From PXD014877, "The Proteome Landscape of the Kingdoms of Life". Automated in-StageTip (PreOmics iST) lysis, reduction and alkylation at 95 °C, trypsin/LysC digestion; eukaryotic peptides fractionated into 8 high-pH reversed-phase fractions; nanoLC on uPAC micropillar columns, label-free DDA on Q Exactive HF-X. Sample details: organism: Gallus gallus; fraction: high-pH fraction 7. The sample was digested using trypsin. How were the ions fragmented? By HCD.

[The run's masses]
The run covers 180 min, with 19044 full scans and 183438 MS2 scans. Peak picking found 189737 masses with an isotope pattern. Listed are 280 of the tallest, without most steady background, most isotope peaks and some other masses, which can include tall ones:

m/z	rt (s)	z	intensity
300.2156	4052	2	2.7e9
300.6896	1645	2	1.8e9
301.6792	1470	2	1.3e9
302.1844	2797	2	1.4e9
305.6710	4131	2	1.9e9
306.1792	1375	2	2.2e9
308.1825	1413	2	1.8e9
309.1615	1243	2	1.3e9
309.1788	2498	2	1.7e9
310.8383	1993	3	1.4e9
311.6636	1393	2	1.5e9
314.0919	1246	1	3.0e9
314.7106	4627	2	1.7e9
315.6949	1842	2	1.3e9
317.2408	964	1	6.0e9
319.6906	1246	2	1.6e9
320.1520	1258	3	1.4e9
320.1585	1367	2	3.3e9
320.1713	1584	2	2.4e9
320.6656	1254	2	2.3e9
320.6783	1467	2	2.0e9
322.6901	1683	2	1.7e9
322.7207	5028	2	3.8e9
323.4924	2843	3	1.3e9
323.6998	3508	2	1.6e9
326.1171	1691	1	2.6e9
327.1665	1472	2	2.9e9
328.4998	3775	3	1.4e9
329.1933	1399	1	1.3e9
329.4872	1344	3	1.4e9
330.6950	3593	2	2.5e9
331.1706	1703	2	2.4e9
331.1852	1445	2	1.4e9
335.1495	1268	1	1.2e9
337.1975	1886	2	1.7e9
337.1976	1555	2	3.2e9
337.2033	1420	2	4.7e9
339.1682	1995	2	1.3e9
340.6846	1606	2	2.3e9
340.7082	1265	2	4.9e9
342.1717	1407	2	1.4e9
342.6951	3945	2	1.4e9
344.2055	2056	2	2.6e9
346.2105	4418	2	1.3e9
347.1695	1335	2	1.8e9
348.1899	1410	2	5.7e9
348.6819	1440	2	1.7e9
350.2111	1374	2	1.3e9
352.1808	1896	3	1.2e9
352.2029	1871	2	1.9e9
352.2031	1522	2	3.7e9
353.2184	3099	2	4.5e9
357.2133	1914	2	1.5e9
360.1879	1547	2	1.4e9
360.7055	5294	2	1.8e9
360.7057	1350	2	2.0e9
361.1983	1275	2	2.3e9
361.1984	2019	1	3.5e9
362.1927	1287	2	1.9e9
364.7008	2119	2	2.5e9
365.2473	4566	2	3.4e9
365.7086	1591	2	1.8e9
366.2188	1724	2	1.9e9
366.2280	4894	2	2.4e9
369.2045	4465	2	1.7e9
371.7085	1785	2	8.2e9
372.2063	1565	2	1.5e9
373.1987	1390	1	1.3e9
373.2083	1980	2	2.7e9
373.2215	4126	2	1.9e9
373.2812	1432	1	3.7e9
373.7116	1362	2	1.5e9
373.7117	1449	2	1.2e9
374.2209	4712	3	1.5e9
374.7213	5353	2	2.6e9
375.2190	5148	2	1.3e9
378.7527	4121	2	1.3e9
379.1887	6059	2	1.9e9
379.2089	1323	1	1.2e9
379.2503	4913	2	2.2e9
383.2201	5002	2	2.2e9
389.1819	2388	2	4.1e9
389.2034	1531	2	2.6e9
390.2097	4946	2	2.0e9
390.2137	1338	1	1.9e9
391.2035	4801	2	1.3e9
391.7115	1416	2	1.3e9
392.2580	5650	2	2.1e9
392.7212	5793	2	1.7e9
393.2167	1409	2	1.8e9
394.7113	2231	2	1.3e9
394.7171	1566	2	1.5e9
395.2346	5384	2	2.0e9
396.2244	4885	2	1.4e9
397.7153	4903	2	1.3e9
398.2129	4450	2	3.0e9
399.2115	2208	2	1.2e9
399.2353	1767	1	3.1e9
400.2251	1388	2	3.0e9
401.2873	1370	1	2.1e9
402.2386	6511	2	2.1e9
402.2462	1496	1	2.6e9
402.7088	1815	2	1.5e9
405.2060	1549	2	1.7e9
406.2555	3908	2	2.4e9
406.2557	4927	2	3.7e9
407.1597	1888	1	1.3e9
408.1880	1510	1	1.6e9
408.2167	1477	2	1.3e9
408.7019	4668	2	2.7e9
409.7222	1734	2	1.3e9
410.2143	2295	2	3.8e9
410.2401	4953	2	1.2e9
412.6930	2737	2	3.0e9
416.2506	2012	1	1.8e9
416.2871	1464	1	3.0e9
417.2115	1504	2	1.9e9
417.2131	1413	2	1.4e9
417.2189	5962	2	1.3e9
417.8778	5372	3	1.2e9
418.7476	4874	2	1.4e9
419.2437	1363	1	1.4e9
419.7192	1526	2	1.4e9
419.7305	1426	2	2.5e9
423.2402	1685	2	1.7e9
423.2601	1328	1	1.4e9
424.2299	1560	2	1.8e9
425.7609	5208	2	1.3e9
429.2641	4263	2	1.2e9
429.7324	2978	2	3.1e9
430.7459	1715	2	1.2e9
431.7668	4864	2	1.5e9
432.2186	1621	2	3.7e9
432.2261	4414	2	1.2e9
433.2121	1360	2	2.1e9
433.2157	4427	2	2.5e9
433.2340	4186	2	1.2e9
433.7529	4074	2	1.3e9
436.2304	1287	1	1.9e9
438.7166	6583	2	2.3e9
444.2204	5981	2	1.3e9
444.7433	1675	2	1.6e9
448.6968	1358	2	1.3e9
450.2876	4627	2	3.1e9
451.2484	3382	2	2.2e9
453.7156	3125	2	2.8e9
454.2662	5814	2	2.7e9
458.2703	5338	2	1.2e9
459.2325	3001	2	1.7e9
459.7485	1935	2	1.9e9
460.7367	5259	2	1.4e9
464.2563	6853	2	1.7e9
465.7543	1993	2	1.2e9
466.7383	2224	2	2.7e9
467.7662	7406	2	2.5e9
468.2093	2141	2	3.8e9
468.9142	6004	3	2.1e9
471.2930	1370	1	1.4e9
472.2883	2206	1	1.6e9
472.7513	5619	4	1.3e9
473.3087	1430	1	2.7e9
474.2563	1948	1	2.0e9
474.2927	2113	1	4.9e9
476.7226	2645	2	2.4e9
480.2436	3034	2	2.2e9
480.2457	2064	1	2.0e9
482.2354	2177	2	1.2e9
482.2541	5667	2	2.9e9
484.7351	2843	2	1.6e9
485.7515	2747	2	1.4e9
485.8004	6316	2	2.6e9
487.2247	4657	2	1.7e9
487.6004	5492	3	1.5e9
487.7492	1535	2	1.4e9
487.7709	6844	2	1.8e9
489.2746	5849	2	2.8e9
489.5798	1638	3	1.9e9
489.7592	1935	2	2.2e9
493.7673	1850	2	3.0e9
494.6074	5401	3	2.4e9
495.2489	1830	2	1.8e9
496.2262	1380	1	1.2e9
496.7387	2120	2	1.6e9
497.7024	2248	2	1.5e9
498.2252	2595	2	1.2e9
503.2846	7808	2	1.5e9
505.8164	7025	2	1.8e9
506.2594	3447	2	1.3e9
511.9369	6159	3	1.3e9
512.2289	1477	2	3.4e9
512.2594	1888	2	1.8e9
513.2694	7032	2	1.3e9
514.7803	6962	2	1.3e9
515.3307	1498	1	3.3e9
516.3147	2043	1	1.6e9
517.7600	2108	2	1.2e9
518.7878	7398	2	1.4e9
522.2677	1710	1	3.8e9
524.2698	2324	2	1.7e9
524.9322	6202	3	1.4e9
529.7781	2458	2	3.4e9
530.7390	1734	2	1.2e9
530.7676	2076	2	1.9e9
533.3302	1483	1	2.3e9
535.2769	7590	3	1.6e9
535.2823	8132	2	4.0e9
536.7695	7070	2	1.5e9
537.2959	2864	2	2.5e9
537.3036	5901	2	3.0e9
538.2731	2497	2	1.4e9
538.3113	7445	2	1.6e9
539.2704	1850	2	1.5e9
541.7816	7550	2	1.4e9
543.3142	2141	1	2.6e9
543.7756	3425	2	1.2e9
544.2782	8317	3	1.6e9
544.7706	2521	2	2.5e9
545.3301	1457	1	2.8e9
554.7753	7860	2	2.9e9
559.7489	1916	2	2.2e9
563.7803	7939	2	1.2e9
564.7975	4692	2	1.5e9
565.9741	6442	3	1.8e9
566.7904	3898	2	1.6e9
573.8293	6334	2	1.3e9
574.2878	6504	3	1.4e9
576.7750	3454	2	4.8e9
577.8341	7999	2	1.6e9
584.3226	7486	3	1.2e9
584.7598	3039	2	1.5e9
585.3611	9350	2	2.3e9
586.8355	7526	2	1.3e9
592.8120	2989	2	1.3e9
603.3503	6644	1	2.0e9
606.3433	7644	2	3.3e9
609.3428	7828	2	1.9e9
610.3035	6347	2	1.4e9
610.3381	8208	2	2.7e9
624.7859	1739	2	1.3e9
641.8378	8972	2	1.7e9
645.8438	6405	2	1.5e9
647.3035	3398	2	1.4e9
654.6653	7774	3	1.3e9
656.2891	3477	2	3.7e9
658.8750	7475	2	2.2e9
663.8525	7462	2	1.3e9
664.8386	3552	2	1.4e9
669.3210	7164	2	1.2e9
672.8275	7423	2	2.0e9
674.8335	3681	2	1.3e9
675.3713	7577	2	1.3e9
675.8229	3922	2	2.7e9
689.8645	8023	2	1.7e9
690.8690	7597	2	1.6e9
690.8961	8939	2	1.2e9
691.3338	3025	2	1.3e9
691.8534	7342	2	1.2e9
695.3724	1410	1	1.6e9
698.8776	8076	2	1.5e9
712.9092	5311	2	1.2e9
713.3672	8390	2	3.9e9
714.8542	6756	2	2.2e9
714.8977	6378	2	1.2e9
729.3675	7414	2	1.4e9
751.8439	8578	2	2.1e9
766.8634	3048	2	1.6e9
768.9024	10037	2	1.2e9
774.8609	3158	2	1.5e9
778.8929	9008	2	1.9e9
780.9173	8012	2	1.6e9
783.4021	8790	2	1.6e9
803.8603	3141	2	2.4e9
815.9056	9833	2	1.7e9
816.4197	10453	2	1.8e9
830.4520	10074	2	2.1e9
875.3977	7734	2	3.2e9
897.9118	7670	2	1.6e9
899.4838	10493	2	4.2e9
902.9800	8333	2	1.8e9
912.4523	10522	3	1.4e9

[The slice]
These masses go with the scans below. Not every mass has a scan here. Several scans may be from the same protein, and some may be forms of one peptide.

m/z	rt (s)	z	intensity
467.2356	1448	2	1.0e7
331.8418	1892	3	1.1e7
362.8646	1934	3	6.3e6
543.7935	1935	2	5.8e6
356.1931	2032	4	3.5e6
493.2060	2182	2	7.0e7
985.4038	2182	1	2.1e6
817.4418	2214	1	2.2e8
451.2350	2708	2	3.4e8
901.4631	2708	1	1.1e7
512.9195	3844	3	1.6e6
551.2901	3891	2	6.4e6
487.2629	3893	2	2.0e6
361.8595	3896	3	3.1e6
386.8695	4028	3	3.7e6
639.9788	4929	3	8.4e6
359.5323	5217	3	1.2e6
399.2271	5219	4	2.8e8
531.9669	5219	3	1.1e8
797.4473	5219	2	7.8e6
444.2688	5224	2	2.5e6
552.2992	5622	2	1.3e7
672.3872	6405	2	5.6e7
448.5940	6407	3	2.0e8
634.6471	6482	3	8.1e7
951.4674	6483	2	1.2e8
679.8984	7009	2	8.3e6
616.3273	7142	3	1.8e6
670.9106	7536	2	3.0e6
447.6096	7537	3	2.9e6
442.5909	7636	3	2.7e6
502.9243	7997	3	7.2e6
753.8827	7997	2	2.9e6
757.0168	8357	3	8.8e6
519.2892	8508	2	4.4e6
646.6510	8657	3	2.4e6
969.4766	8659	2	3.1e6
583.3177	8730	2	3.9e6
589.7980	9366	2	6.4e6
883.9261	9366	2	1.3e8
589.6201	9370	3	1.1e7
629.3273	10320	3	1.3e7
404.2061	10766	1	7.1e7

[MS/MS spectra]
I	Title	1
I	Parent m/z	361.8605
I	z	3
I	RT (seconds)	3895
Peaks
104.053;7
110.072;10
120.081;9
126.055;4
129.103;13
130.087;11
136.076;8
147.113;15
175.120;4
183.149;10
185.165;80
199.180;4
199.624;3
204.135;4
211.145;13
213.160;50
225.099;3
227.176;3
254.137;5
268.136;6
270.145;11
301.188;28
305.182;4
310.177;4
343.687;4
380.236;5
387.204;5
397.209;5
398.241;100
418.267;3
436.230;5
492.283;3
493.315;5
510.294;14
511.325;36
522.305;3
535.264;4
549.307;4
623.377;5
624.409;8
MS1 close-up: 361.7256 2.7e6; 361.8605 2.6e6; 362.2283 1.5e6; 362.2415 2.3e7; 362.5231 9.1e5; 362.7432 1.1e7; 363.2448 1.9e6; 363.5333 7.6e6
Matched peaks: 104.053: M immonium, 110.072: H immonium, 129.103: y1-18, 130.087: y1-17, 147.113: y1, 268.136: b5^2+, 305.182: y3, 343.687: y6^2+, 387.204: y7^2+, 418.267: y4, 535.264: b5, 549.307: y5
Call: QS[-18.0106]LSHMLSAK
Match probability: 0.35
Other possibilities: nothing close

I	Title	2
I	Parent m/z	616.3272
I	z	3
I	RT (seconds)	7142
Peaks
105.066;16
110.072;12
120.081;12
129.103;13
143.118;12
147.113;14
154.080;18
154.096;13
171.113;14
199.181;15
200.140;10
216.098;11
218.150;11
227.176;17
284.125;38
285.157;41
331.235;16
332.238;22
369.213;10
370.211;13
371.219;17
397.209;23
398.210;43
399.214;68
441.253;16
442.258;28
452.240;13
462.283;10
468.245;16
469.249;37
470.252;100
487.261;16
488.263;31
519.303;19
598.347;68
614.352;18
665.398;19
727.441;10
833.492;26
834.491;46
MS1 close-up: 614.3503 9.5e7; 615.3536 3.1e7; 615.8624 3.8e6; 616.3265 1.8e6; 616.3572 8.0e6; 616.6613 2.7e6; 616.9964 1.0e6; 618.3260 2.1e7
Matched peaks: nothing assigned
Call: unknown

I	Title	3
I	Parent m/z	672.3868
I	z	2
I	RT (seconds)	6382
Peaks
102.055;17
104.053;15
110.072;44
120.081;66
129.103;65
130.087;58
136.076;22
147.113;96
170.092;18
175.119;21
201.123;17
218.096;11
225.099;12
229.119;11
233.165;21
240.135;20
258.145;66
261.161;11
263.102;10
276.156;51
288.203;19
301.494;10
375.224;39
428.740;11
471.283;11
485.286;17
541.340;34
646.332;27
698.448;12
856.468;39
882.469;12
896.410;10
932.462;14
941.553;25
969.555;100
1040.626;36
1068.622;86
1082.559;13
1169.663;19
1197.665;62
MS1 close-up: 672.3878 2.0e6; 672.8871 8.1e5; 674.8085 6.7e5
Matched peaks: 102.055: E immonium, 120.081: F immonium, 129.103: y1-18, 130.087: y1-17, 147.113: y1, 201.123: internal-VE-28, 229.119: internal-VE, 258.145: y2-18, 263.102: b2, 276.156: y2, 375.224: y3, 428.740: b7^2+, 471.283: y4-17, 485.286: b8^2+, 541.340: y9^2+, 646.332: b5, 698.448: y6, 856.468: b7, 941.553: a8, 969.555: b8, 1040.626: a9, 1068.622: b9, 1169.663: a10, 1197.665: b10
Call: FDNLRPLIVEK
Match probability: 0.99
Other possibilities: nothing close

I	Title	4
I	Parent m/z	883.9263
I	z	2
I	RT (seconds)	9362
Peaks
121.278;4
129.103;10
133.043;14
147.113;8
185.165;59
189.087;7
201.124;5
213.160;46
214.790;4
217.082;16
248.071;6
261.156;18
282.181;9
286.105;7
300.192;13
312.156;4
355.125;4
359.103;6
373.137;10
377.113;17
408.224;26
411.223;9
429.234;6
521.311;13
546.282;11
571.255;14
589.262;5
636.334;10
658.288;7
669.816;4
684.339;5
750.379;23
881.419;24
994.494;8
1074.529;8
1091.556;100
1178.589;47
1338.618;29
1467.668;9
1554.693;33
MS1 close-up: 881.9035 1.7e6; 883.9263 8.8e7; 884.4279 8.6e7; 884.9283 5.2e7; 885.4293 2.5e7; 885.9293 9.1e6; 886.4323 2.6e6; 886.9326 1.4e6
Matched peaks: 129.103: y1-18, 133.043: C(cam) immonium, 147.113: y1, 185.165: a2, 189.087: internal-SE-28, 201.124: internal-LS, 213.160: b2, 217.082: internal-SE, 248.071: internal-C[+57.0215]S, 261.156: y2, 282.181: b3-18, 300.192: b3, 359.103: internal-SEC[+57.0215]-18, 377.113: internal-SEC[+57.0215], 408.224: y3, 411.223: b4-18, 429.234: b4, 521.311: y4, 546.282: y9^2+, 571.255: b5-18, 589.262: b5, 636.334: y5, 658.288: b6-18, 669.816: y11^2+, 684.339: internal-PLMNDI, 750.379: y6, 881.419: y7, 1074.529: y9-17, 1091.556: y9, 1178.589: y10, 1338.618: y11, 1467.668: y12, 1554.693: y13
Call: VLSEC[+57.0215]SPLMNDIFNK
Match probability: 0.99
Other possibilities: nothing close

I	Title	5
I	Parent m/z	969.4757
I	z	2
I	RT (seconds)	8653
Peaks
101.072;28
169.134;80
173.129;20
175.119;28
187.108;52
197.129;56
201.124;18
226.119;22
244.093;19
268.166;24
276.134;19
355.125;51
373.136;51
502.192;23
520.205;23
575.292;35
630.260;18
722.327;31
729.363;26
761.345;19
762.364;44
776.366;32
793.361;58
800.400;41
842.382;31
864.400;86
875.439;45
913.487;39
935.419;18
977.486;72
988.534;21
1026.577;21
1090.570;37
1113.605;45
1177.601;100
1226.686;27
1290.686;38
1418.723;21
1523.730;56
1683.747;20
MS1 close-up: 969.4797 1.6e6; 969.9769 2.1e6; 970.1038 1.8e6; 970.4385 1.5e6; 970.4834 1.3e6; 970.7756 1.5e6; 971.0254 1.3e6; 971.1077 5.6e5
Matched peaks: 101.072: Q immonium, 173.129: internal-LS-28, 175.119: y1, 201.124: internal-LS, 244.093: internal-DQ, 276.134: internal-QF, 355.125: b3-18, 373.136: b3, 502.192: b4-18, 520.205: b4, 575.292: y5, 722.327: y6, 729.363: y7-64, 761.345: b6, 793.361: y7, 800.400: y8-64, 864.400: y8, 913.487: y9-64, 977.486: y9, 1026.577: y10-64, 1090.570: y10, 1113.605: y11-64, 1177.601: y11, 1226.686: y12-64, 1290.686: y12
Call: EDQFQLSLLAAM[+15.9949]GNTQR
Match probability: 0.99
Other possibilities: nothing close

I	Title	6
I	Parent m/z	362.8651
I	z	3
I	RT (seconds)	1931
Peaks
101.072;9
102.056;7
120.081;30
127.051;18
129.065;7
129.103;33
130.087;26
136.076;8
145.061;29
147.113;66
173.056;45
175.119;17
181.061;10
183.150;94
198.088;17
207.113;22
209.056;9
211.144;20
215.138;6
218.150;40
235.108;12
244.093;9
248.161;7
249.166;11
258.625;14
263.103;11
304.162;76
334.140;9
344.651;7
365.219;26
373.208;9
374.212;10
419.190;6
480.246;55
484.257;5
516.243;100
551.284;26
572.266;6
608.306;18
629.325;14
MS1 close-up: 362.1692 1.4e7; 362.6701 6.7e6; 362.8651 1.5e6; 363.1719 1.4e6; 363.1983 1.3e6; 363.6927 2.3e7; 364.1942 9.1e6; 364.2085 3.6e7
Matched peaks: 102.056: E immonium, 129.103: y1-18, 130.087: y1-17, 147.113: y1, 572.266: b5
Call: K[+57.0215]EAADPLASK
Match probability: 0.25
Other possibilities: KE[+57.0215]AADPLASK, probability 0.05
Localization is not certain.

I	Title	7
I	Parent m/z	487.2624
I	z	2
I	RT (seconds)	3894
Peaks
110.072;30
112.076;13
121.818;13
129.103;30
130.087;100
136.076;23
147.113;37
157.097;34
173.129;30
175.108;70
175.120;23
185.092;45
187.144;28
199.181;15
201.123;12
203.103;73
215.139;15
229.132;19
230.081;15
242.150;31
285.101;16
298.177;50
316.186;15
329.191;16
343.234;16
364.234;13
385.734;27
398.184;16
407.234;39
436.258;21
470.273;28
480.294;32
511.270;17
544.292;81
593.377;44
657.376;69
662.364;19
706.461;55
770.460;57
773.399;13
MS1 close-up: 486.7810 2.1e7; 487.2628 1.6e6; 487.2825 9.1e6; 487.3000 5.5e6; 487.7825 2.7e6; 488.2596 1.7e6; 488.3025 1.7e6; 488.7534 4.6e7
Matched peaks: nothing assigned
Call: no peptide assigned

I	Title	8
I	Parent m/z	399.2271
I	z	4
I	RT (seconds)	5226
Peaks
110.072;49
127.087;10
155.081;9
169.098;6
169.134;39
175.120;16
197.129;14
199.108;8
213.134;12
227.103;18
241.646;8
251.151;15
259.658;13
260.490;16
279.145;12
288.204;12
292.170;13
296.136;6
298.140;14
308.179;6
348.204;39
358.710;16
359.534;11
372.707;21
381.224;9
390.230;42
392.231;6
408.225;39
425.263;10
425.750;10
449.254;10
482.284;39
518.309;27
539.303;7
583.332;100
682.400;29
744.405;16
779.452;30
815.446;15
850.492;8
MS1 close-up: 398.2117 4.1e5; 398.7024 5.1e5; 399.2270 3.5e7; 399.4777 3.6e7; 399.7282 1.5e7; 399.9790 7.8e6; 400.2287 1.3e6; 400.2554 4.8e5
Matched peaks: 110.072: H immonium, 127.087: internal-GP-28, 155.081: internal-GP, 169.098: internal-AP, 169.134: internal-PV-28, 175.120: y1, 197.129: internal-PV, 199.108: internal-PE-28, 213.134: y3^2+, 227.103: internal-PE, 241.646: y4^2+, 251.151: internal-IH, 259.658: b5^2+, 260.490: y7^3+, 288.204: y2, 292.170: y5^2+, 296.136: internal-TGH, 298.140: internal-PEA, 348.204: b3, 359.534: y10^3+, 372.707: b7^2+, 381.224: y7-18^2+, 390.230: y7^2+, 408.225: b8^2+, 425.263: y3, 425.750: y8^2+, 482.284: y4, 518.309: b5, 583.332: y5, 682.400: y6, 744.405: b7, 779.452: y7, 815.446: b8, 850.492: y8
Call: PIHLGPEAPVTGHIR
Match probability: 0.99
Other possibilities: nothing close

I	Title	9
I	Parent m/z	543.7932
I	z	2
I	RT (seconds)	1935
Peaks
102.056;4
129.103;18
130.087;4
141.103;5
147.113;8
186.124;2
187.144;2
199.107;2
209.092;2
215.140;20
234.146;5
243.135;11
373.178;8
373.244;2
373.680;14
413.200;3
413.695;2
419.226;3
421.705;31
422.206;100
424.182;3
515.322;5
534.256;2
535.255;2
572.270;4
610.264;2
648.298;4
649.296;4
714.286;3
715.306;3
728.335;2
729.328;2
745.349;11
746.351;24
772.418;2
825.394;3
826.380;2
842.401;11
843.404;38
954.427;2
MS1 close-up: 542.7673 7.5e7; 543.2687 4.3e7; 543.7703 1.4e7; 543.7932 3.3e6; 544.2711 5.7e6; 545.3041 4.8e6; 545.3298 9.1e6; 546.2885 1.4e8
Matched peaks: 102.056: E immonium, 129.103: y1-18, 130.087: y1-17, 147.113: y1, 234.146: y2, 515.322: y5, 572.270: b5, 772.418: y8
Call: K[+57.0215]EAADPLASK
Match probability: 0.35
Other possibilities: nothing close

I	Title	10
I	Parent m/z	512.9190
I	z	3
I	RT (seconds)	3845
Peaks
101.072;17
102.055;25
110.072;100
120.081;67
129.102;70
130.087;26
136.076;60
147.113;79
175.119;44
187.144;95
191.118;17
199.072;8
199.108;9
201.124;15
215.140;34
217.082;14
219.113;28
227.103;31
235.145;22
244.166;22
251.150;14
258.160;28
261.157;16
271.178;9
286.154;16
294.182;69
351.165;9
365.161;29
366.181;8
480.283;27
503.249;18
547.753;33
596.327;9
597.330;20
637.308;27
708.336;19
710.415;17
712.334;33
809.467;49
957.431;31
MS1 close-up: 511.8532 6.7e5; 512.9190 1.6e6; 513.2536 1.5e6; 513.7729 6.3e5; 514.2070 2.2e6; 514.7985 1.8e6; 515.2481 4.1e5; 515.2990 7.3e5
Matched peaks: 101.072: Q immonium, 110.072: H immonium, 120.081: F immonium, 129.102: y1-18, 130.087: y1-17, 136.076: Y immonium, 147.113: y1, 187.144: a2, 199.072: internal-TD-18, 215.140: b2, 217.082: internal-TD, 251.150: internal-IH, 261.157: y2, 366.181: internal-DIH, 547.753: y9^2+, 712.334: y12^2+
Call: ITDIHGNSFQYNK
Match probability: 0.99
Other possibilities: nothing close

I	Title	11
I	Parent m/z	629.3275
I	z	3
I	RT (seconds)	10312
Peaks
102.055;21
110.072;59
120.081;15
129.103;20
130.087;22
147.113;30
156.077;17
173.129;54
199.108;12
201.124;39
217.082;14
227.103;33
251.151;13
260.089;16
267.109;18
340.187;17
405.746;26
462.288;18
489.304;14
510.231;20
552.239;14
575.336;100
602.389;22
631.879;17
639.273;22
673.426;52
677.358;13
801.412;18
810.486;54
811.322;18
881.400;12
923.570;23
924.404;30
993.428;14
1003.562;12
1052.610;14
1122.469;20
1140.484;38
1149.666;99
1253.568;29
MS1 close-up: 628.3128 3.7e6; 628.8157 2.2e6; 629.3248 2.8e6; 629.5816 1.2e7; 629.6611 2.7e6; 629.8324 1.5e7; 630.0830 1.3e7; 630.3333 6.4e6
Matched peaks: 102.055: E immonium, 110.072: H immonium, 156.077: y1, 173.129: a2, 201.124: b2, 267.109: y2-17
Call: VTVNTNIIDLNEYLQH
Match probability: 0.25
Other possibilities: nothing close

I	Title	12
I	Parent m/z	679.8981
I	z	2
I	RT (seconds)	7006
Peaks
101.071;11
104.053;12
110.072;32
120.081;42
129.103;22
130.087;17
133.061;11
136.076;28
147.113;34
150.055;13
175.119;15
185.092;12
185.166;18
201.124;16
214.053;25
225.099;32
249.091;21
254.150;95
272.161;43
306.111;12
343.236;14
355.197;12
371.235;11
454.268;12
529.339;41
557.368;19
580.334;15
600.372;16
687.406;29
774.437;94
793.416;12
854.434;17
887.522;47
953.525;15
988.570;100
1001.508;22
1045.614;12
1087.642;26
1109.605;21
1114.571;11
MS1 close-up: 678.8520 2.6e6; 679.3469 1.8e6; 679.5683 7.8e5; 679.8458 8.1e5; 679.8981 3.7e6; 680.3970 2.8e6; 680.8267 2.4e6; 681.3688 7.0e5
Matched peaks: 129.103: y1-18, 130.087: y1-17, 147.113: y1, 201.124: internal-VT, 254.150: b3-18, 272.161: b3, 454.268: b5-18, 529.339: y5, 600.372: y6, 687.406: y7, 774.437: y8, 887.522: y9, 988.570: y10, 1087.642: y11
Call: GTLVTLSSAPTAIK
Match probability: 0.99
Other possibilities: nothing close

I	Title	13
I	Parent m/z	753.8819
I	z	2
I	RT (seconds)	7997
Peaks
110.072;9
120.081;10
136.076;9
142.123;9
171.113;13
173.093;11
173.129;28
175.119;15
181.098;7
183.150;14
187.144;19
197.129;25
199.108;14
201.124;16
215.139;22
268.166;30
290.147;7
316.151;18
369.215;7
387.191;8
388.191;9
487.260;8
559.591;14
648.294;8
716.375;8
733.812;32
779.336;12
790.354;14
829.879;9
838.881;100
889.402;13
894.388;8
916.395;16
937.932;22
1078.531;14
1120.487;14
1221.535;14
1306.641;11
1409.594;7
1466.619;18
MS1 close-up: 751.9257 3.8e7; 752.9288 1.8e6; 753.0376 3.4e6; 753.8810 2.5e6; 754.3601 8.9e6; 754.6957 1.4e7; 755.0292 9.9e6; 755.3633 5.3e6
Matched peaks: 110.072: H immonium, 120.081: F immonium, 173.129: a2, 201.124: b2, 316.151: b3, 716.375: y6, 1078.531: y9, 1306.641: y11
Call: TVDLSFQGIDHFK
Match probability: 0.90
Other possibilities: nothing close

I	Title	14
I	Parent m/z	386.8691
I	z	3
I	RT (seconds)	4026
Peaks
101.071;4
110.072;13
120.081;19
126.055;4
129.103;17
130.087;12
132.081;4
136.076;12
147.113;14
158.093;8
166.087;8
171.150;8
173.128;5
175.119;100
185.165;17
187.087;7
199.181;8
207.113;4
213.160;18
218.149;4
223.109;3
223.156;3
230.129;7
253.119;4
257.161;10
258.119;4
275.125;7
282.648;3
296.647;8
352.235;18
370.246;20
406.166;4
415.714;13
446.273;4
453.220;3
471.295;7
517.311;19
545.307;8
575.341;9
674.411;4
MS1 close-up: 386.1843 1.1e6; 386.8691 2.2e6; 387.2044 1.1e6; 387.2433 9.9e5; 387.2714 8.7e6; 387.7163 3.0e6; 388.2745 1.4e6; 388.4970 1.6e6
Matched peaks: 101.071: a1, 110.072: H immonium, 129.103: y1-18, 130.087: y1-17, 147.113: y1, 218.149: y2, 296.647: b5-18^2+, 415.714: y7^2+
Call: QSLSH[+57.0215]MLSAK
Match probability: 0.30
Other possibilities: QSLSHM[+57.0215]LSAK, probability 0.05
Localization is not certain.

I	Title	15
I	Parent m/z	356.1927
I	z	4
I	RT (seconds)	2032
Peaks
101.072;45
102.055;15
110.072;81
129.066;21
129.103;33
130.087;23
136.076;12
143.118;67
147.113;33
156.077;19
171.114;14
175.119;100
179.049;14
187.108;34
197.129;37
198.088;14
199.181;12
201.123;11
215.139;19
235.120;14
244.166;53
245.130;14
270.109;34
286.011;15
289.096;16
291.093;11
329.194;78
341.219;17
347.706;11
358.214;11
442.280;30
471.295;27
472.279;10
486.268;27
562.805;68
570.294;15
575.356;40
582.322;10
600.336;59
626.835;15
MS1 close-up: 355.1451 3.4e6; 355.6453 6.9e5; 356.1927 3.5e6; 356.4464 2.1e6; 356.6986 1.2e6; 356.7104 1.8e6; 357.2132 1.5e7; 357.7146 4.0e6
Matched peaks: nothing assigned
Call: no confident match

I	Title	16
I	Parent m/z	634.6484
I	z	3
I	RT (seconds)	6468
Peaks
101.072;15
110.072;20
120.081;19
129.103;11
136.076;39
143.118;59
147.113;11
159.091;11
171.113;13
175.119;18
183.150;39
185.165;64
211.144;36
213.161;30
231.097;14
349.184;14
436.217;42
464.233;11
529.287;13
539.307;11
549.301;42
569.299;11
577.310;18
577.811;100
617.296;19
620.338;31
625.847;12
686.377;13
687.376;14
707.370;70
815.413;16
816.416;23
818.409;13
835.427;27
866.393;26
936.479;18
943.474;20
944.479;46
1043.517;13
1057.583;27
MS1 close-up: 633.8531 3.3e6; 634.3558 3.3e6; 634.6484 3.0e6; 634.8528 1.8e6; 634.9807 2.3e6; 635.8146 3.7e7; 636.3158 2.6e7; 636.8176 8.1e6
Matched peaks: 101.072: Q immonium, 136.076: Y immonium, 175.119: y1, 185.165: a2, 213.161: b2, 349.184: y3, 436.217: y4, 549.301: y5, 620.338: y6, 707.370: y7, 818.409: y8-17, 835.427: y8, 936.479: y9
Call: LVTEMGTYATQSALSSSR
Match probability: 0.99
Other possibilities: nothing close

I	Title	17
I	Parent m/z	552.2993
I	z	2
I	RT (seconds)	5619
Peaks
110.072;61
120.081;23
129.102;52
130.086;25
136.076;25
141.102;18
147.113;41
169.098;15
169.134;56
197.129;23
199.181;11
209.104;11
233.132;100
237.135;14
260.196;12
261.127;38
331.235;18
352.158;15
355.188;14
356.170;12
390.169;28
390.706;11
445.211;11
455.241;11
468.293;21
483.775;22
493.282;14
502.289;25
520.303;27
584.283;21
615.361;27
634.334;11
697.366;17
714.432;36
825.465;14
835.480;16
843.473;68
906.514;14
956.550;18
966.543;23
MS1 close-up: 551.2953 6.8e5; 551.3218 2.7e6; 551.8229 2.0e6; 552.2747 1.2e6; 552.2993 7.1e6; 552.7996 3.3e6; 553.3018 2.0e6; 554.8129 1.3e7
Matched peaks: 110.072: H immonium, 120.081: F immonium, 129.102: y1-18, 130.086: y1-17, 147.113: y1, 197.129: b2-64, 209.104: internal-HA, 233.132: a2, 260.196: y2, 261.127: b2, 331.235: y3, 356.170: internal-FHA, 390.169: b3, 455.241: internal-VFHA, 468.293: y4, 520.303: precursor-64^2+, 615.361: y5, 714.432: y6, 825.465: y7-18, 843.473: y7, 956.550: y8
Call: M[+15.9949]LEVFHAIK
Match probability: 0.99
Other possibilities: nothing close

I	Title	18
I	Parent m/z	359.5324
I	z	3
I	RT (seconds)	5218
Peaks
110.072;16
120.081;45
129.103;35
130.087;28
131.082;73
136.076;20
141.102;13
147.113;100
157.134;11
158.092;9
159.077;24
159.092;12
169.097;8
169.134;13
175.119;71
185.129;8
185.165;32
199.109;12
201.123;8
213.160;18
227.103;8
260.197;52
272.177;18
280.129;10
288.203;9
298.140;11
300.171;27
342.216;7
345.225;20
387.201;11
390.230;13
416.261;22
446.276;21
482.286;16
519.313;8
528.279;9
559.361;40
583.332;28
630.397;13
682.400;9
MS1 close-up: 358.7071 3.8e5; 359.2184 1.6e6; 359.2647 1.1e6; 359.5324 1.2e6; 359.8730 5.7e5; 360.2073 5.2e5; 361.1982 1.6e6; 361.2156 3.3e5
Compared with scan 8, this peptide measures about 517.30 Da lighter. Recurring here: that scan's y1, y2, y4, y5, y6 and y7^2+. Shifted by that mass: that scan's b7 to 227.103 (b2 here), b8 to 298.140 (b3 here).
Matched peaks: 110.072: H immonium, 158.092: y1-17, 175.119: y1, 199.109: a2, 227.103: b2, 280.129: b3-18, 288.203: y2, 298.140: b3, 390.230: y7^2+, 482.286: y4, 583.332: y5, 682.400: y6
Call: PEAPVTGHIR
Match probability: 0.98
Other possibilities: nothing close

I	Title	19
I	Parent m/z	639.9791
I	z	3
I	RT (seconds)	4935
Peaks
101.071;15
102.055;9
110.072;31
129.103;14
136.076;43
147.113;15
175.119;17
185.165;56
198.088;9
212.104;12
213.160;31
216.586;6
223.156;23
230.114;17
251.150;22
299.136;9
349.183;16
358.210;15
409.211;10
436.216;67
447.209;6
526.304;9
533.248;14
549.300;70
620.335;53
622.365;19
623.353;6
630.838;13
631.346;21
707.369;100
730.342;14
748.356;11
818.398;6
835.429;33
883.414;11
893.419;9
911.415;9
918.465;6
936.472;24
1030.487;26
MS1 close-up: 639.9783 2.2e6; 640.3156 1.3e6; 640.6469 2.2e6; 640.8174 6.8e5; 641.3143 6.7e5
Compared with scan 16, this peptide measures about 15.99 Da heavier. The peaks in common include scan 16's y1, y3, y4, y5, y6, y7, y8 and y9.
Matched peaks: 101.071: Q immonium, 102.055: E immonium, 136.076: Y immonium, 175.119: y1, 185.165: a2, 212.104: internal-TQ-18, 213.160: b2, 230.114: internal-TQ, 349.183: y3, 409.211: y8-18^2+, 436.216: y4, 549.300: y5, 620.335: y6, 707.369: y7, 730.342: b7-18, 748.356: b7, 818.398: y8-17, 835.429: y8, 911.415: b8, 918.465: y9-18, 936.472: y9
Call: LVTEM[+15.9949]GTYATQSALSSSR
Match probability: 0.99
Other possibilities: nothing close

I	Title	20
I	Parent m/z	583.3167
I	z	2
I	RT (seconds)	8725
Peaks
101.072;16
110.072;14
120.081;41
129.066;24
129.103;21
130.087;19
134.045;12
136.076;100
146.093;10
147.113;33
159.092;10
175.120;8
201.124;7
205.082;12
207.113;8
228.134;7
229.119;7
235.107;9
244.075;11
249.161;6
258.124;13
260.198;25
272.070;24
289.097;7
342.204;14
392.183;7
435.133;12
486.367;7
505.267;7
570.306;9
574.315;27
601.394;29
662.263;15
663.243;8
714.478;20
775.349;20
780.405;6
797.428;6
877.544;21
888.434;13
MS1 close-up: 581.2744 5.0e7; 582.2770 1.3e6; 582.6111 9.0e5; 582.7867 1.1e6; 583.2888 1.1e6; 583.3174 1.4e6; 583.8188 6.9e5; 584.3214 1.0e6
Matched peaks: 101.072: a1, 129.103: y1-18, 130.087: y1-17, 136.076: Y immonium, 147.113: y1, 201.124: internal-ID-28, 229.119: internal-ID, 260.198: y2, 272.070: b2-17, 289.097: b2, 342.204: internal-IDL, 392.183: internal-YID, 435.133: b3-17, 486.367: y4, 505.267: internal-YIDL, 574.315: precursor-18^2+, 601.394: y5, 662.263: b5-18, 663.243: b5-17, 714.478: y6, 775.349: b6-18, 877.544: y7, 888.434: b7-18
Call: QC[+57.0215]YIDLIIK
Match probability: 0.99
Other possibilities: nothing close

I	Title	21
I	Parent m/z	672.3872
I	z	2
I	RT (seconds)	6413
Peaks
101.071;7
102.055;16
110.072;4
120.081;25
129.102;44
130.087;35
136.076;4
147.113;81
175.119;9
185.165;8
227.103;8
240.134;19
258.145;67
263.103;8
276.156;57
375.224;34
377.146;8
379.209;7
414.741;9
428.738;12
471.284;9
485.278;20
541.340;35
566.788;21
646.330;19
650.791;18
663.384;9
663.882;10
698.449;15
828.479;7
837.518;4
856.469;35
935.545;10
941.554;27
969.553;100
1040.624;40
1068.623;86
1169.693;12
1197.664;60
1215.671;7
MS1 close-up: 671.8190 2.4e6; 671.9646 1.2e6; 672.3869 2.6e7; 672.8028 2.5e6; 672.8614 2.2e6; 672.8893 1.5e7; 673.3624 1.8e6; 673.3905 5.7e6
The same precursor as scan 3. The peaks in common include that scan's b8^2+, b9, b10, y1, y2, y3, y6 and y9^2+.
Matched peaks: 102.055: E immonium, 120.081: F immonium, 129.102: y1-18, 130.087: y1-17, 147.113: y1, 258.145: y2-18, 263.103: b2, 276.156: y2, 375.224: y3, 377.146: b3, 428.738: b7^2+, 471.284: y4-17, 485.278: b8^2+, 541.340: y9^2+, 646.330: b5, 663.384: precursor-18^2+, 663.882: precursor-17^2+, 698.449: y6, 828.479: a7, 837.518: y7-17, 856.469: b7, 941.554: a8, 969.553: b8, 1040.624: a9, 1068.623: b9, 1197.664: b10
Call: FDNLRPLIVEK
Match probability: 0.99
Other possibilities: nothing close

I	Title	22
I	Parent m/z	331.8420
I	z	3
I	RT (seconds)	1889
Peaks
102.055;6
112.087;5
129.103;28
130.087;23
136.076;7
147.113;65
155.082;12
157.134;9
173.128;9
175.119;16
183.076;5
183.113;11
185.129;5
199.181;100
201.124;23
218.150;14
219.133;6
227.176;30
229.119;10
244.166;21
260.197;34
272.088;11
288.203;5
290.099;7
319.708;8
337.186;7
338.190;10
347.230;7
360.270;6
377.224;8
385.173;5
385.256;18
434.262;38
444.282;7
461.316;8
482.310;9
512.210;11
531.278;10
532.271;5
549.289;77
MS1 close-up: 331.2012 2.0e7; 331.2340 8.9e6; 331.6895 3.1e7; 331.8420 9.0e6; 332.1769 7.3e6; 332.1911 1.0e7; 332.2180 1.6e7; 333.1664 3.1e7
Matched peaks: 102.055: a1, 112.087: R-17 immonium, 175.119: y1, 288.203: y2, 319.708: y5^2+, 377.224: y6^2+, 385.256: y3, 482.310: y4, 512.210: b4
Call: EE[-18.0106]DRPPLR
Match probability: 0.15
Other possibilities: E[-18.0106]EDRPPLR, probability 0.15; EED[-18.0106]RPPLR, probability 0.05
Localization is not certain.

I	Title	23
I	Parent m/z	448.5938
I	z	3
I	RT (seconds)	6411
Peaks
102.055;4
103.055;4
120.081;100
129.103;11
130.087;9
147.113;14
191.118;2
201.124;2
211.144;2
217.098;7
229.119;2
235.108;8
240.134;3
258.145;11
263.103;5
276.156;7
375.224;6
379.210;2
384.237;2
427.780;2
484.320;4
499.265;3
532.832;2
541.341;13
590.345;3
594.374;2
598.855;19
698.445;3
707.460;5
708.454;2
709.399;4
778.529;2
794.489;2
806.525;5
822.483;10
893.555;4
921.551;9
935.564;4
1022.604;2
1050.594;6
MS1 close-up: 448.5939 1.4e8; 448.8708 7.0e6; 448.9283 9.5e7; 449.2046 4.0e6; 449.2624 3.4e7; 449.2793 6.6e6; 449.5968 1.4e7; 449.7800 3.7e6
The same neutral mass as scan 21, at another charge and at about the same time. The peaks in common include scan 21's b2, y1, y2, y3, y6 and y9^2+.
Matched peaks: 102.055: E immonium, 120.081: F immonium, 129.103: y1-18, 130.087: y1-17, 147.113: y1, 201.124: internal-VE-28, 211.144: internal-PL, 229.119: internal-VE, 235.108: a2, 258.145: y2-18, 263.103: b2, 276.156: y2, 375.224: y3, 384.237: internal-NLR, 427.780: y7^2+, 484.320: y8^2+, 499.265: internal-DNLR, 532.832: y9-17^2+, 541.341: y9^2+, 590.345: y10-17^2+, 598.855: y10^2+, 698.445: y6
Call: FDNLRPLIVEK
Match probability: 0.99
Other possibilities: nothing close

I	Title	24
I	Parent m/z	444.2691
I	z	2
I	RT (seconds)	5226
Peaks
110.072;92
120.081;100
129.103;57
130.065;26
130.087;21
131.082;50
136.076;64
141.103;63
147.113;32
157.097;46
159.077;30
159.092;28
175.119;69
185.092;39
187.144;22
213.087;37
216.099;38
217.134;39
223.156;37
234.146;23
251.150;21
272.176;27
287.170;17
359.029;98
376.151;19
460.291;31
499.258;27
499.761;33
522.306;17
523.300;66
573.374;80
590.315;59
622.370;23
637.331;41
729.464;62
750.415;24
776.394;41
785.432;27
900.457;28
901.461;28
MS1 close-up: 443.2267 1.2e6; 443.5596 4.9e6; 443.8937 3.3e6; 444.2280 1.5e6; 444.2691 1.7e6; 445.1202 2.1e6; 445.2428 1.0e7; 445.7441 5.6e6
Matched peaks: 131.082: a2, 159.077: b2, 175.119: y1, 216.099: b3, 460.291: y4, 573.374: y5, 729.464: y7
Call: SAGVLATLR
Match probability: 0.99
Other possibilities: nothing close

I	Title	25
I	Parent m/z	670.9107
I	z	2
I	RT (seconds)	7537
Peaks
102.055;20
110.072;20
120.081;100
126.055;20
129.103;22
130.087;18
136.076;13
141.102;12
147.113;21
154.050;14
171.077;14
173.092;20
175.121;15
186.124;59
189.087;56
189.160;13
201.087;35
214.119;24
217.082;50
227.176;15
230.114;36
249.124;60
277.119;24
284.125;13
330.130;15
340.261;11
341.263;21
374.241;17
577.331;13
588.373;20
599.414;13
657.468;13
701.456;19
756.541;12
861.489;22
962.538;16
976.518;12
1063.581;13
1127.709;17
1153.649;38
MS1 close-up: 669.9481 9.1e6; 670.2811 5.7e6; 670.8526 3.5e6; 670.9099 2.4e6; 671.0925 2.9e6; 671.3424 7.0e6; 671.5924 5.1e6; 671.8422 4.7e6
Matched peaks: 102.055: E immonium, 129.103: y1-18, 130.087: y1-17, 147.113: y1, 186.124: a2, 214.119: b2, 657.468: y5, 756.541: y6, 1127.709: y9
Call: NVEELVIVLK[+57.0215]K
Match probability: 0.35
Other possibilities: nothing close

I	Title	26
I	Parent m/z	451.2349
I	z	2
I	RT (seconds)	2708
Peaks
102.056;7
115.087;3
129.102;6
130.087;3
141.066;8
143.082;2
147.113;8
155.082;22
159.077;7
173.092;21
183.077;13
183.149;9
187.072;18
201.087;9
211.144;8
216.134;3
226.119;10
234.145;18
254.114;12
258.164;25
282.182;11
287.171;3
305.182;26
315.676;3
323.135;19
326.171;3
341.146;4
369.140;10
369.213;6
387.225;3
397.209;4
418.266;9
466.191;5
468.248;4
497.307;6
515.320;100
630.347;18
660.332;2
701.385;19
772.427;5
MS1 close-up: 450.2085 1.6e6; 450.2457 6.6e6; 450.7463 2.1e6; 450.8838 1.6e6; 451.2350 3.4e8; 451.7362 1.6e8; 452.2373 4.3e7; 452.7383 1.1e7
Matched peaks: 102.056: a1, 115.087: internal-AA-28, 129.102: y1-18, 130.087: y1-17, 141.066: internal-AS-18, 143.082: internal-AA, 147.113: y1, 159.077: internal-AS, 173.092: a2, 183.077: b2-18, 183.149: internal-PL-28, 187.072: internal-AD, 201.087: b2, 211.144: internal-PL, 216.134: y2-18, 234.145: y2, 254.114: b3-18, 258.164: y5^2+, 282.182: internal-PLA, 287.171: y3-18, 305.182: y3, 315.676: y6^2+, 326.171: internal-DPL, 369.140: b4-18, 369.213: internal-PLAS, 397.209: internal-ADPL, 418.266: y4, 466.191: b5-18, 497.307: y5-18, 515.320: y5, 630.347: y6, 701.385: y7, 772.427: y8
Call: EAADPLASK
Match probability: 0.99
Other possibilities: nothing close

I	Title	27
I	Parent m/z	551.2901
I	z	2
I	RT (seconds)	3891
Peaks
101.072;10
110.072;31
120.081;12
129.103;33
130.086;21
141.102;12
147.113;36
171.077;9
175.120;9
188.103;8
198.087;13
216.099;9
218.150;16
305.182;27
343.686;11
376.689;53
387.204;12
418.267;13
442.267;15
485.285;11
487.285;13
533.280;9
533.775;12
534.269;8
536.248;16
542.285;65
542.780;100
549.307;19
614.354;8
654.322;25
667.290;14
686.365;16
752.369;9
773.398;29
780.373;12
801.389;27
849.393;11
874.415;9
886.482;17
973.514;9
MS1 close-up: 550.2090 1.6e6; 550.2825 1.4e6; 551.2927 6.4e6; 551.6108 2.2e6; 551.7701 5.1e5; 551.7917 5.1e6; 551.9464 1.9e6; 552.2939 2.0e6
Matched peaks: 101.072: a1, 110.072: H immonium, 129.103: y1-18, 130.086: y1-17, 147.113: y1, 188.103: a2, 198.087: b2-18, 216.099: b2, 218.150: y2, 305.182: y3, 343.686: y6^2+, 387.204: y7^2+, 418.267: y4, 536.248: b5-17, 542.285: precursor-18^2+, 542.780: precursor-17^2+, 549.307: y5, 667.290: b6-17, 686.365: y6, 773.398: y7, 780.373: b7-17, 886.482: y8, 973.514: y9
Call: QSLSHMLSAK
Match probability: 0.99
Other possibilities: nothing close

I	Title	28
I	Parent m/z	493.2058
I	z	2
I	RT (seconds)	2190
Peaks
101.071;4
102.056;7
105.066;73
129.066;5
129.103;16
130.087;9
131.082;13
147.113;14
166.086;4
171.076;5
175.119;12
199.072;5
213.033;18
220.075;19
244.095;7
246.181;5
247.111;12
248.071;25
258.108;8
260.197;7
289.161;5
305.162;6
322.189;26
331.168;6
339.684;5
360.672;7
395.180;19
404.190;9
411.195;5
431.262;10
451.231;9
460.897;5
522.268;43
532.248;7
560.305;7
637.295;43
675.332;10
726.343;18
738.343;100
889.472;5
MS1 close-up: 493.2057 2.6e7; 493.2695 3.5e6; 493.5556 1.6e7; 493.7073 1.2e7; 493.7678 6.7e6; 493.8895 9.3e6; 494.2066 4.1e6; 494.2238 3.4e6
Matched peaks: 102.056: E immonium, 175.119: y1, 220.075: a2, 248.071: b2, 305.162: y2-17, 322.189: y2, 360.672: y6-18^2+, 451.231: y3, 522.268: y4, 637.295: y5, 738.343: y6
Call: SC[+57.0215]TDAEFR
Match probability: 0.99
Other possibilities: nothing close

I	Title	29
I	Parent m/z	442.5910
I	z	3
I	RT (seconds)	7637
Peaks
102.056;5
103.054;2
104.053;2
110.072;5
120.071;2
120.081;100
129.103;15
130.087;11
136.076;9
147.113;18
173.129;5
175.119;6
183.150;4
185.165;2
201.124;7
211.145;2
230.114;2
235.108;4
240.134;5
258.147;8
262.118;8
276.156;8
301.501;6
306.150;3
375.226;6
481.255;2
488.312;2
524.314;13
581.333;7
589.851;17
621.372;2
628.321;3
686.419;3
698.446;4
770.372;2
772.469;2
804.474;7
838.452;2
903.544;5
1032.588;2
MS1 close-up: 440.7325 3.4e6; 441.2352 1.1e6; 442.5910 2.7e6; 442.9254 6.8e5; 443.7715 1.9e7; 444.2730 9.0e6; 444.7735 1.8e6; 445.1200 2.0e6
Against scan 3, this peptide measures about 18.01 Da lighter. Recurring here: scan 3's y1, y2, y3 and y6. Shifted by that mass: that scan's b5 to 628.321, b7 to 838.452.
Matched peaks: 102.056: E immonium, 120.081: F immonium, 129.103: y1-18, 130.087: y1-17, 147.113: y1, 183.150: internal-PL-28, 211.145: internal-PL, 258.147: y2-18, 276.156: y2, 306.150: b5-17^2+, 375.226: y3, 481.255: internal-D[-18.0106]NLR, 488.312: y4, 581.333: b10-18^2+, 589.851: y10^2+, 628.321: b5, 698.446: y6, 838.452: b7
Call: FD[-18.0106]NLRPLIVEK
Match probability: 0.85
Other possibilities: nothing close

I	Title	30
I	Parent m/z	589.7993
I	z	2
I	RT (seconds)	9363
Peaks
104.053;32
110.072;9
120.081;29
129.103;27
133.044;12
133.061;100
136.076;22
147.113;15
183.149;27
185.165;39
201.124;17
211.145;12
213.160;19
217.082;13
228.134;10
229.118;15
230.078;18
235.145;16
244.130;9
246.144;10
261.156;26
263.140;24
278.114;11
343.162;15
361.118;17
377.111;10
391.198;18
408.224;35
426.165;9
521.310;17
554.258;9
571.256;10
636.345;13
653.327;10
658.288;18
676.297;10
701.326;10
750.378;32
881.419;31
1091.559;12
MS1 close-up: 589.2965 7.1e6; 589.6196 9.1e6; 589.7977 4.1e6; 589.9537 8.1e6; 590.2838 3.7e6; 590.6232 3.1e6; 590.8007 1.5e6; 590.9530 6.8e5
Relative to scan 4, this peptide measures about 588.25 Da lighter. Recurring here: that scan's y1, y2, y3, y4, y6, y7 and y9.
Matched peaks: 104.053: M immonium, 120.081: F immonium, 129.103: y1-18, 147.113: y1, 244.130: y2-17, 261.156: y2, 343.162: internal-NDI, 361.118: internal-MND, 391.198: y3-17, 408.224: y3, 521.310: y4, 571.256: internal-PLMND, 658.288: b6, 750.378: y6, 881.419: y7, 1091.559: y9
Call: SPLMNDIFNK
Match probability: 0.99
Other possibilities: nothing close

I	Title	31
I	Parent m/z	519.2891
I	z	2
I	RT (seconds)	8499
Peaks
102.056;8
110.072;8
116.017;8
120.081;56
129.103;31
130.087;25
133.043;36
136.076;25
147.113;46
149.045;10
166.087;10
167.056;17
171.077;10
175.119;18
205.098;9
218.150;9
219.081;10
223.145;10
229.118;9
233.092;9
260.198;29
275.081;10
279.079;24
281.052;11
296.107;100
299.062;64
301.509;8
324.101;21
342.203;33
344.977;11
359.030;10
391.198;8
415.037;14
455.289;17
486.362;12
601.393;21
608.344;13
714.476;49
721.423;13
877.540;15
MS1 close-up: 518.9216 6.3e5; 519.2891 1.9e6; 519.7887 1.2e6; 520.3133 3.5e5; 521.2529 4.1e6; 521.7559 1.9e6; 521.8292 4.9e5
Relative to scan 20, this peptide measures about 128.06 Da lighter. Recurring here: that scan's y1, y2, y4, y5, y6 and y7.
Matched peaks: 129.103: y1-18, 130.087: y1-17, 133.043: a1, 136.076: Y immonium, 147.113: y1, 229.118: internal-ID, 260.198: y2, 296.107: a2, 324.101: b2, 342.203: internal-IDL, 455.289: internal-IDLI, 486.362: y4, 601.393: y5, 714.476: y6, 877.540: y7
Call: C[+57.0215]YIDLIIK
Match probability: 0.99
Other possibilities: nothing close

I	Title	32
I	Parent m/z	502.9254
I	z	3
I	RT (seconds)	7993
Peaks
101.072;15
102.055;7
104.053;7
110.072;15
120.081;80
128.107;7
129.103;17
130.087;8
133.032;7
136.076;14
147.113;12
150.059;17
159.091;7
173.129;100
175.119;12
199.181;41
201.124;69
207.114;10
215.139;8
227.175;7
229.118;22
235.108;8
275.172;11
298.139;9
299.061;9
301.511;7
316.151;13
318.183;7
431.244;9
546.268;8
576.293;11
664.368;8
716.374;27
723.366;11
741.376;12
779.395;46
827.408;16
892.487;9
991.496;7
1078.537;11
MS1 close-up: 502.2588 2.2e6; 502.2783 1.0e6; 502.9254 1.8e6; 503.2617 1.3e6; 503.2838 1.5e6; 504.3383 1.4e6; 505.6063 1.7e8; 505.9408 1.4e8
The same neutral mass as scan 13, in a different charge state and at about the same time. The peaks in common include scan 13's b2, b3, y6 and y9.
Matched peaks: 101.072: Q immonium, 110.072: H immonium, 120.081: F immonium, 129.103: y1-18, 130.087: y1-17, 147.113: y1, 173.129: a2, 201.124: b2, 207.114: internal-SF-28, 229.118: internal-DL, 235.108: internal-SF, 298.139: b3-18, 316.151: b3, 431.244: y3, 546.268: y4, 716.374: y6, 827.408: y7-17, 991.496: y8, 1078.537: y9
Call: TVDLSFQGIDHFK
Match probability: 0.99
Other possibilities: nothing close

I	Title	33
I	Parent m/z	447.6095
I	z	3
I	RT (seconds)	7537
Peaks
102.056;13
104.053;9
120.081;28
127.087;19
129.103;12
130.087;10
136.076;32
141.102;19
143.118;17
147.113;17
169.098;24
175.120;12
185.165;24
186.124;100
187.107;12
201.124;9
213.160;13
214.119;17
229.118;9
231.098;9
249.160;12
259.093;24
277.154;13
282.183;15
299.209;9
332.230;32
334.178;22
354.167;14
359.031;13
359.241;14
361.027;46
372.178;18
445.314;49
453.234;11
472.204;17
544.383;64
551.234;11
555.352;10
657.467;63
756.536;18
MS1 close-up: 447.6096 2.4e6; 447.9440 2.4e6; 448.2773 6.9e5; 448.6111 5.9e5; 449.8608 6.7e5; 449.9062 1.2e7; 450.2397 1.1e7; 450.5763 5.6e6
Matched peaks: 102.056: E immonium, 129.103: y1-18, 130.087: y1-17, 147.113: y1, 185.165: internal-LV-28, 186.124: a2, 201.124: internal-VE-28, 213.160: internal-LV, 214.119: b2, 229.118: internal-VE, 231.098: internal-EE-28, 259.093: internal-EE, 299.209: internal-LK[+57.0215], 332.230: y2, 354.167: internal-EEL-18, 372.178: internal-EEL, 445.314: y3, 472.204: b4, 544.383: y4, 555.352: y9-18^2+, 657.467: y5, 756.536: y6
Call: NVEELVIVLK[+57.0215]K
Match probability: 0.90
Other possibilities: nothing close

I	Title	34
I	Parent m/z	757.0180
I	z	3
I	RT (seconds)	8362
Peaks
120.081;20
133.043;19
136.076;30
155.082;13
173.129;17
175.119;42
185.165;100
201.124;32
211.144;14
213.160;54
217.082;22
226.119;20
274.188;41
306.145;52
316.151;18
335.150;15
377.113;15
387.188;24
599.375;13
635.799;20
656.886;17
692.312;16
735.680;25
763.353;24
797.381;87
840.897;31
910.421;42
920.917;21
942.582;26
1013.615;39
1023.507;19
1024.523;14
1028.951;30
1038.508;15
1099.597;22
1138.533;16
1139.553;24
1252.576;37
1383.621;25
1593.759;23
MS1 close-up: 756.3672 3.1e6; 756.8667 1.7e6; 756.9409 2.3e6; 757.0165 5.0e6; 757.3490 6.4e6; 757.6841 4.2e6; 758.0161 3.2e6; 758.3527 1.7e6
Against scan 4, this peptide measures about 502.19 Da heavier. Shared peaks include scan 4's b2. Moved by the same mass: that scan's y2 to 763.353 (y5 here), y3 to 910.421 (y6 here), y4 to 1023.507 (y7 here), y5 to 1138.533 (y8 here), y6 to 1252.576 (y9 here).
Matched peaks: 120.081: F immonium, 133.043: C(cam) immonium, 173.129: internal-LS-28, 175.119: y1, 185.165: a2, 201.124: internal-LS, 211.144: internal-PL, 213.160: b2, 217.082: internal-SE, 316.151: y4-18^2+, 335.150: y2, 377.113: internal-SEC[+57.0215], 692.312: y10^2+, 763.353: y5, 797.381: y12^2+, 840.897: y13^2+, 910.421: y6, 920.917: y14^2+, 1023.507: y7, 1028.951: y16^2+, 1138.533: y8, 1252.576: y9, 1383.621: y10, 1593.759: y12
Call: VLSEC[+57.0215]SPLMNDIFNK[+57.0215]EC[+57.0215]R
Match probability: 0.65
Other possibilities: VLSEC[+57.0215]SPLMNDIFNKE[+57.0215]C[+57.0215]R, probability 0.05
Localization is not certain.

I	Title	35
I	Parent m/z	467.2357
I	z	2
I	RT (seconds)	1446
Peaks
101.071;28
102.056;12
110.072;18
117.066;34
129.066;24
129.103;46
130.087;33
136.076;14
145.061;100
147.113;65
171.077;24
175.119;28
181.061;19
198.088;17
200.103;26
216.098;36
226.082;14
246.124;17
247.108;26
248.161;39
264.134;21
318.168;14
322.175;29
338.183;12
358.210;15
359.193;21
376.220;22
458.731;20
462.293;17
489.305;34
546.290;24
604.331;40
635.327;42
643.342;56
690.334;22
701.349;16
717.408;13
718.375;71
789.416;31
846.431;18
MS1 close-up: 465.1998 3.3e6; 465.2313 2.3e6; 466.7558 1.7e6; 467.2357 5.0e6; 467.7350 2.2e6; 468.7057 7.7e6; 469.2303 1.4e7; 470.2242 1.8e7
Matched peaks: 101.071: Q immonium, 117.066: a2, 129.066: internal-GA, 129.103: y1-18, 130.087: y1-17, 145.061: b2, 147.113: y1, 198.088: b3-18, 216.098: b3, 248.161: y2, 358.210: y3-18, 359.193: y3-17, 376.220: y3, 489.305: y4, 604.331: y5, 701.349: y6-17, 718.375: y6, 789.416: y7, 846.431: y8
Call: SGANDLQTK
Match probability: 0.99
Other possibilities: nothing close

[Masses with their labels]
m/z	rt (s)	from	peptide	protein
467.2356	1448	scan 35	SGANDLQTK	BPNT1
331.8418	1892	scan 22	EE[-18.0106]DRPPLR (only a guess)	COPB1, if the peptide is right
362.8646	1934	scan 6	K[+57.0215]EAADPLASK (only a guess)	COPB1, if the peptide is right
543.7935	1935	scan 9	K[+57.0215]EAADPLASK (only a guess)	COPB1, if the peptide is right
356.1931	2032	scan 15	unknown	-
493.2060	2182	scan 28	SC[+57.0215]TDAEFR	COPB1
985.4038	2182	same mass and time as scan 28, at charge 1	SC[+57.0215]TDAEFR	COPB1
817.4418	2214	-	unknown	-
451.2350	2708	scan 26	EAADPLASK	COPB1
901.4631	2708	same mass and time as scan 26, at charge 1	EAADPLASK	COPB1
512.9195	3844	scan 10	ITDIHGNSFQYNK	BPNT1
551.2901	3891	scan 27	QSLSHMLSAK	COPB1
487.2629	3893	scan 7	unknown	-
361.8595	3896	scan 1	QS[-18.0106]LSHMLSAK (only a guess)	COPB1, if the peptide is right
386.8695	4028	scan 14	QSLSH[+57.0215]MLSAK (only a guess)	COPB1, if the peptide is right
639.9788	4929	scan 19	LVTEM[+15.9949]GTYATQSALSSSR	COPB1
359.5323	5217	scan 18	PEAPVTGHIR	COPB1
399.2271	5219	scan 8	PIHLGPEAPVTGHIR	COPB1
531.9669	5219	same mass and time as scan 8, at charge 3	PIHLGPEAPVTGHIR	COPB1
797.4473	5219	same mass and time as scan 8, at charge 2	PIHLGPEAPVTGHIR	COPB1
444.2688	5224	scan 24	SAGVLATLR	BPNT1
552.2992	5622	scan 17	M[+15.9949]LEVFHAIK	COPB1
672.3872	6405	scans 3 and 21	FDNLRPLIVEK	COPB1
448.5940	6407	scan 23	FDNLRPLIVEK	COPB1
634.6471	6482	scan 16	LVTEMGTYATQSALSSSR	COPB1
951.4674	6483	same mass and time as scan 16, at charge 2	LVTEMGTYATQSALSSSR	COPB1
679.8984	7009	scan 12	GTLVTLSSAPTAIK	COPB1
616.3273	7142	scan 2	unknown	-
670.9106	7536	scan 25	NVEELVIVLK[+57.0215]K (only a guess)	COPB1, if the peptide is right
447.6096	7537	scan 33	NVEELVIVLK[+57.0215]K	COPB1
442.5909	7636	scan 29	FD[-18.0106]NLRPLIVEK	COPB1
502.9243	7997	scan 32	TVDLSFQGIDHFK	AKAP7
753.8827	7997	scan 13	TVDLSFQGIDHFK	AKAP7
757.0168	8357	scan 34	VLSEC[+57.0215]SPLMNDIFNK[+57.0215]EC[+57.0215]R (uncertain)	COPB1, if the peptide is right
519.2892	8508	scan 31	C[+57.0215]YIDLIIK	COPB1
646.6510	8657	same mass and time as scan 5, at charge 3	EDQFQLSLLAAM[+15.9949]GNTQR	COPB1
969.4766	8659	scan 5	EDQFQLSLLAAM[+15.9949]GNTQR	COPB1
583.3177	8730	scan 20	QC[+57.0215]YIDLIIK	COPB1
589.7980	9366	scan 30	SPLMNDIFNK	COPB1
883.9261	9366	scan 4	VLSEC[+57.0215]SPLMNDIFNK	COPB1
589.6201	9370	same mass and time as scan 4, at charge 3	VLSEC[+57.0215]SPLMNDIFNK	COPB1
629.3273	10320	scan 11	VTVNTNIIDLNEYLQH (only a guess)	COPB1, if the peptide is right
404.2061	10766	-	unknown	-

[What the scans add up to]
- Scans 3, 4, 5, 8, 12, 16, 17, 18, 19, 20, 21, 23, 26, 27, 28, 29, 30, 31 and 33: 15 peptides of Coatomer subunit beta (COPB1, Q5ZIA5). These scans cover residues 266-279, 283-291, 352-362, 431-450, 514-531, 619-633, 637-646, 686-702, 704-712, 834-841 and 914-928 of its 953 residues. Scans 1, 6, 9, 11, 14, 22, 25 and 34 may belong here too.
- Scans 10, 24 and 35: 3 peptides of 3'(2'),5'-bisphosphate nucleotidase 1 (BPNT1, A0A8V0YUH9). These scans cover residues 101-109, 322-334 and 341-349 of its 368 residues.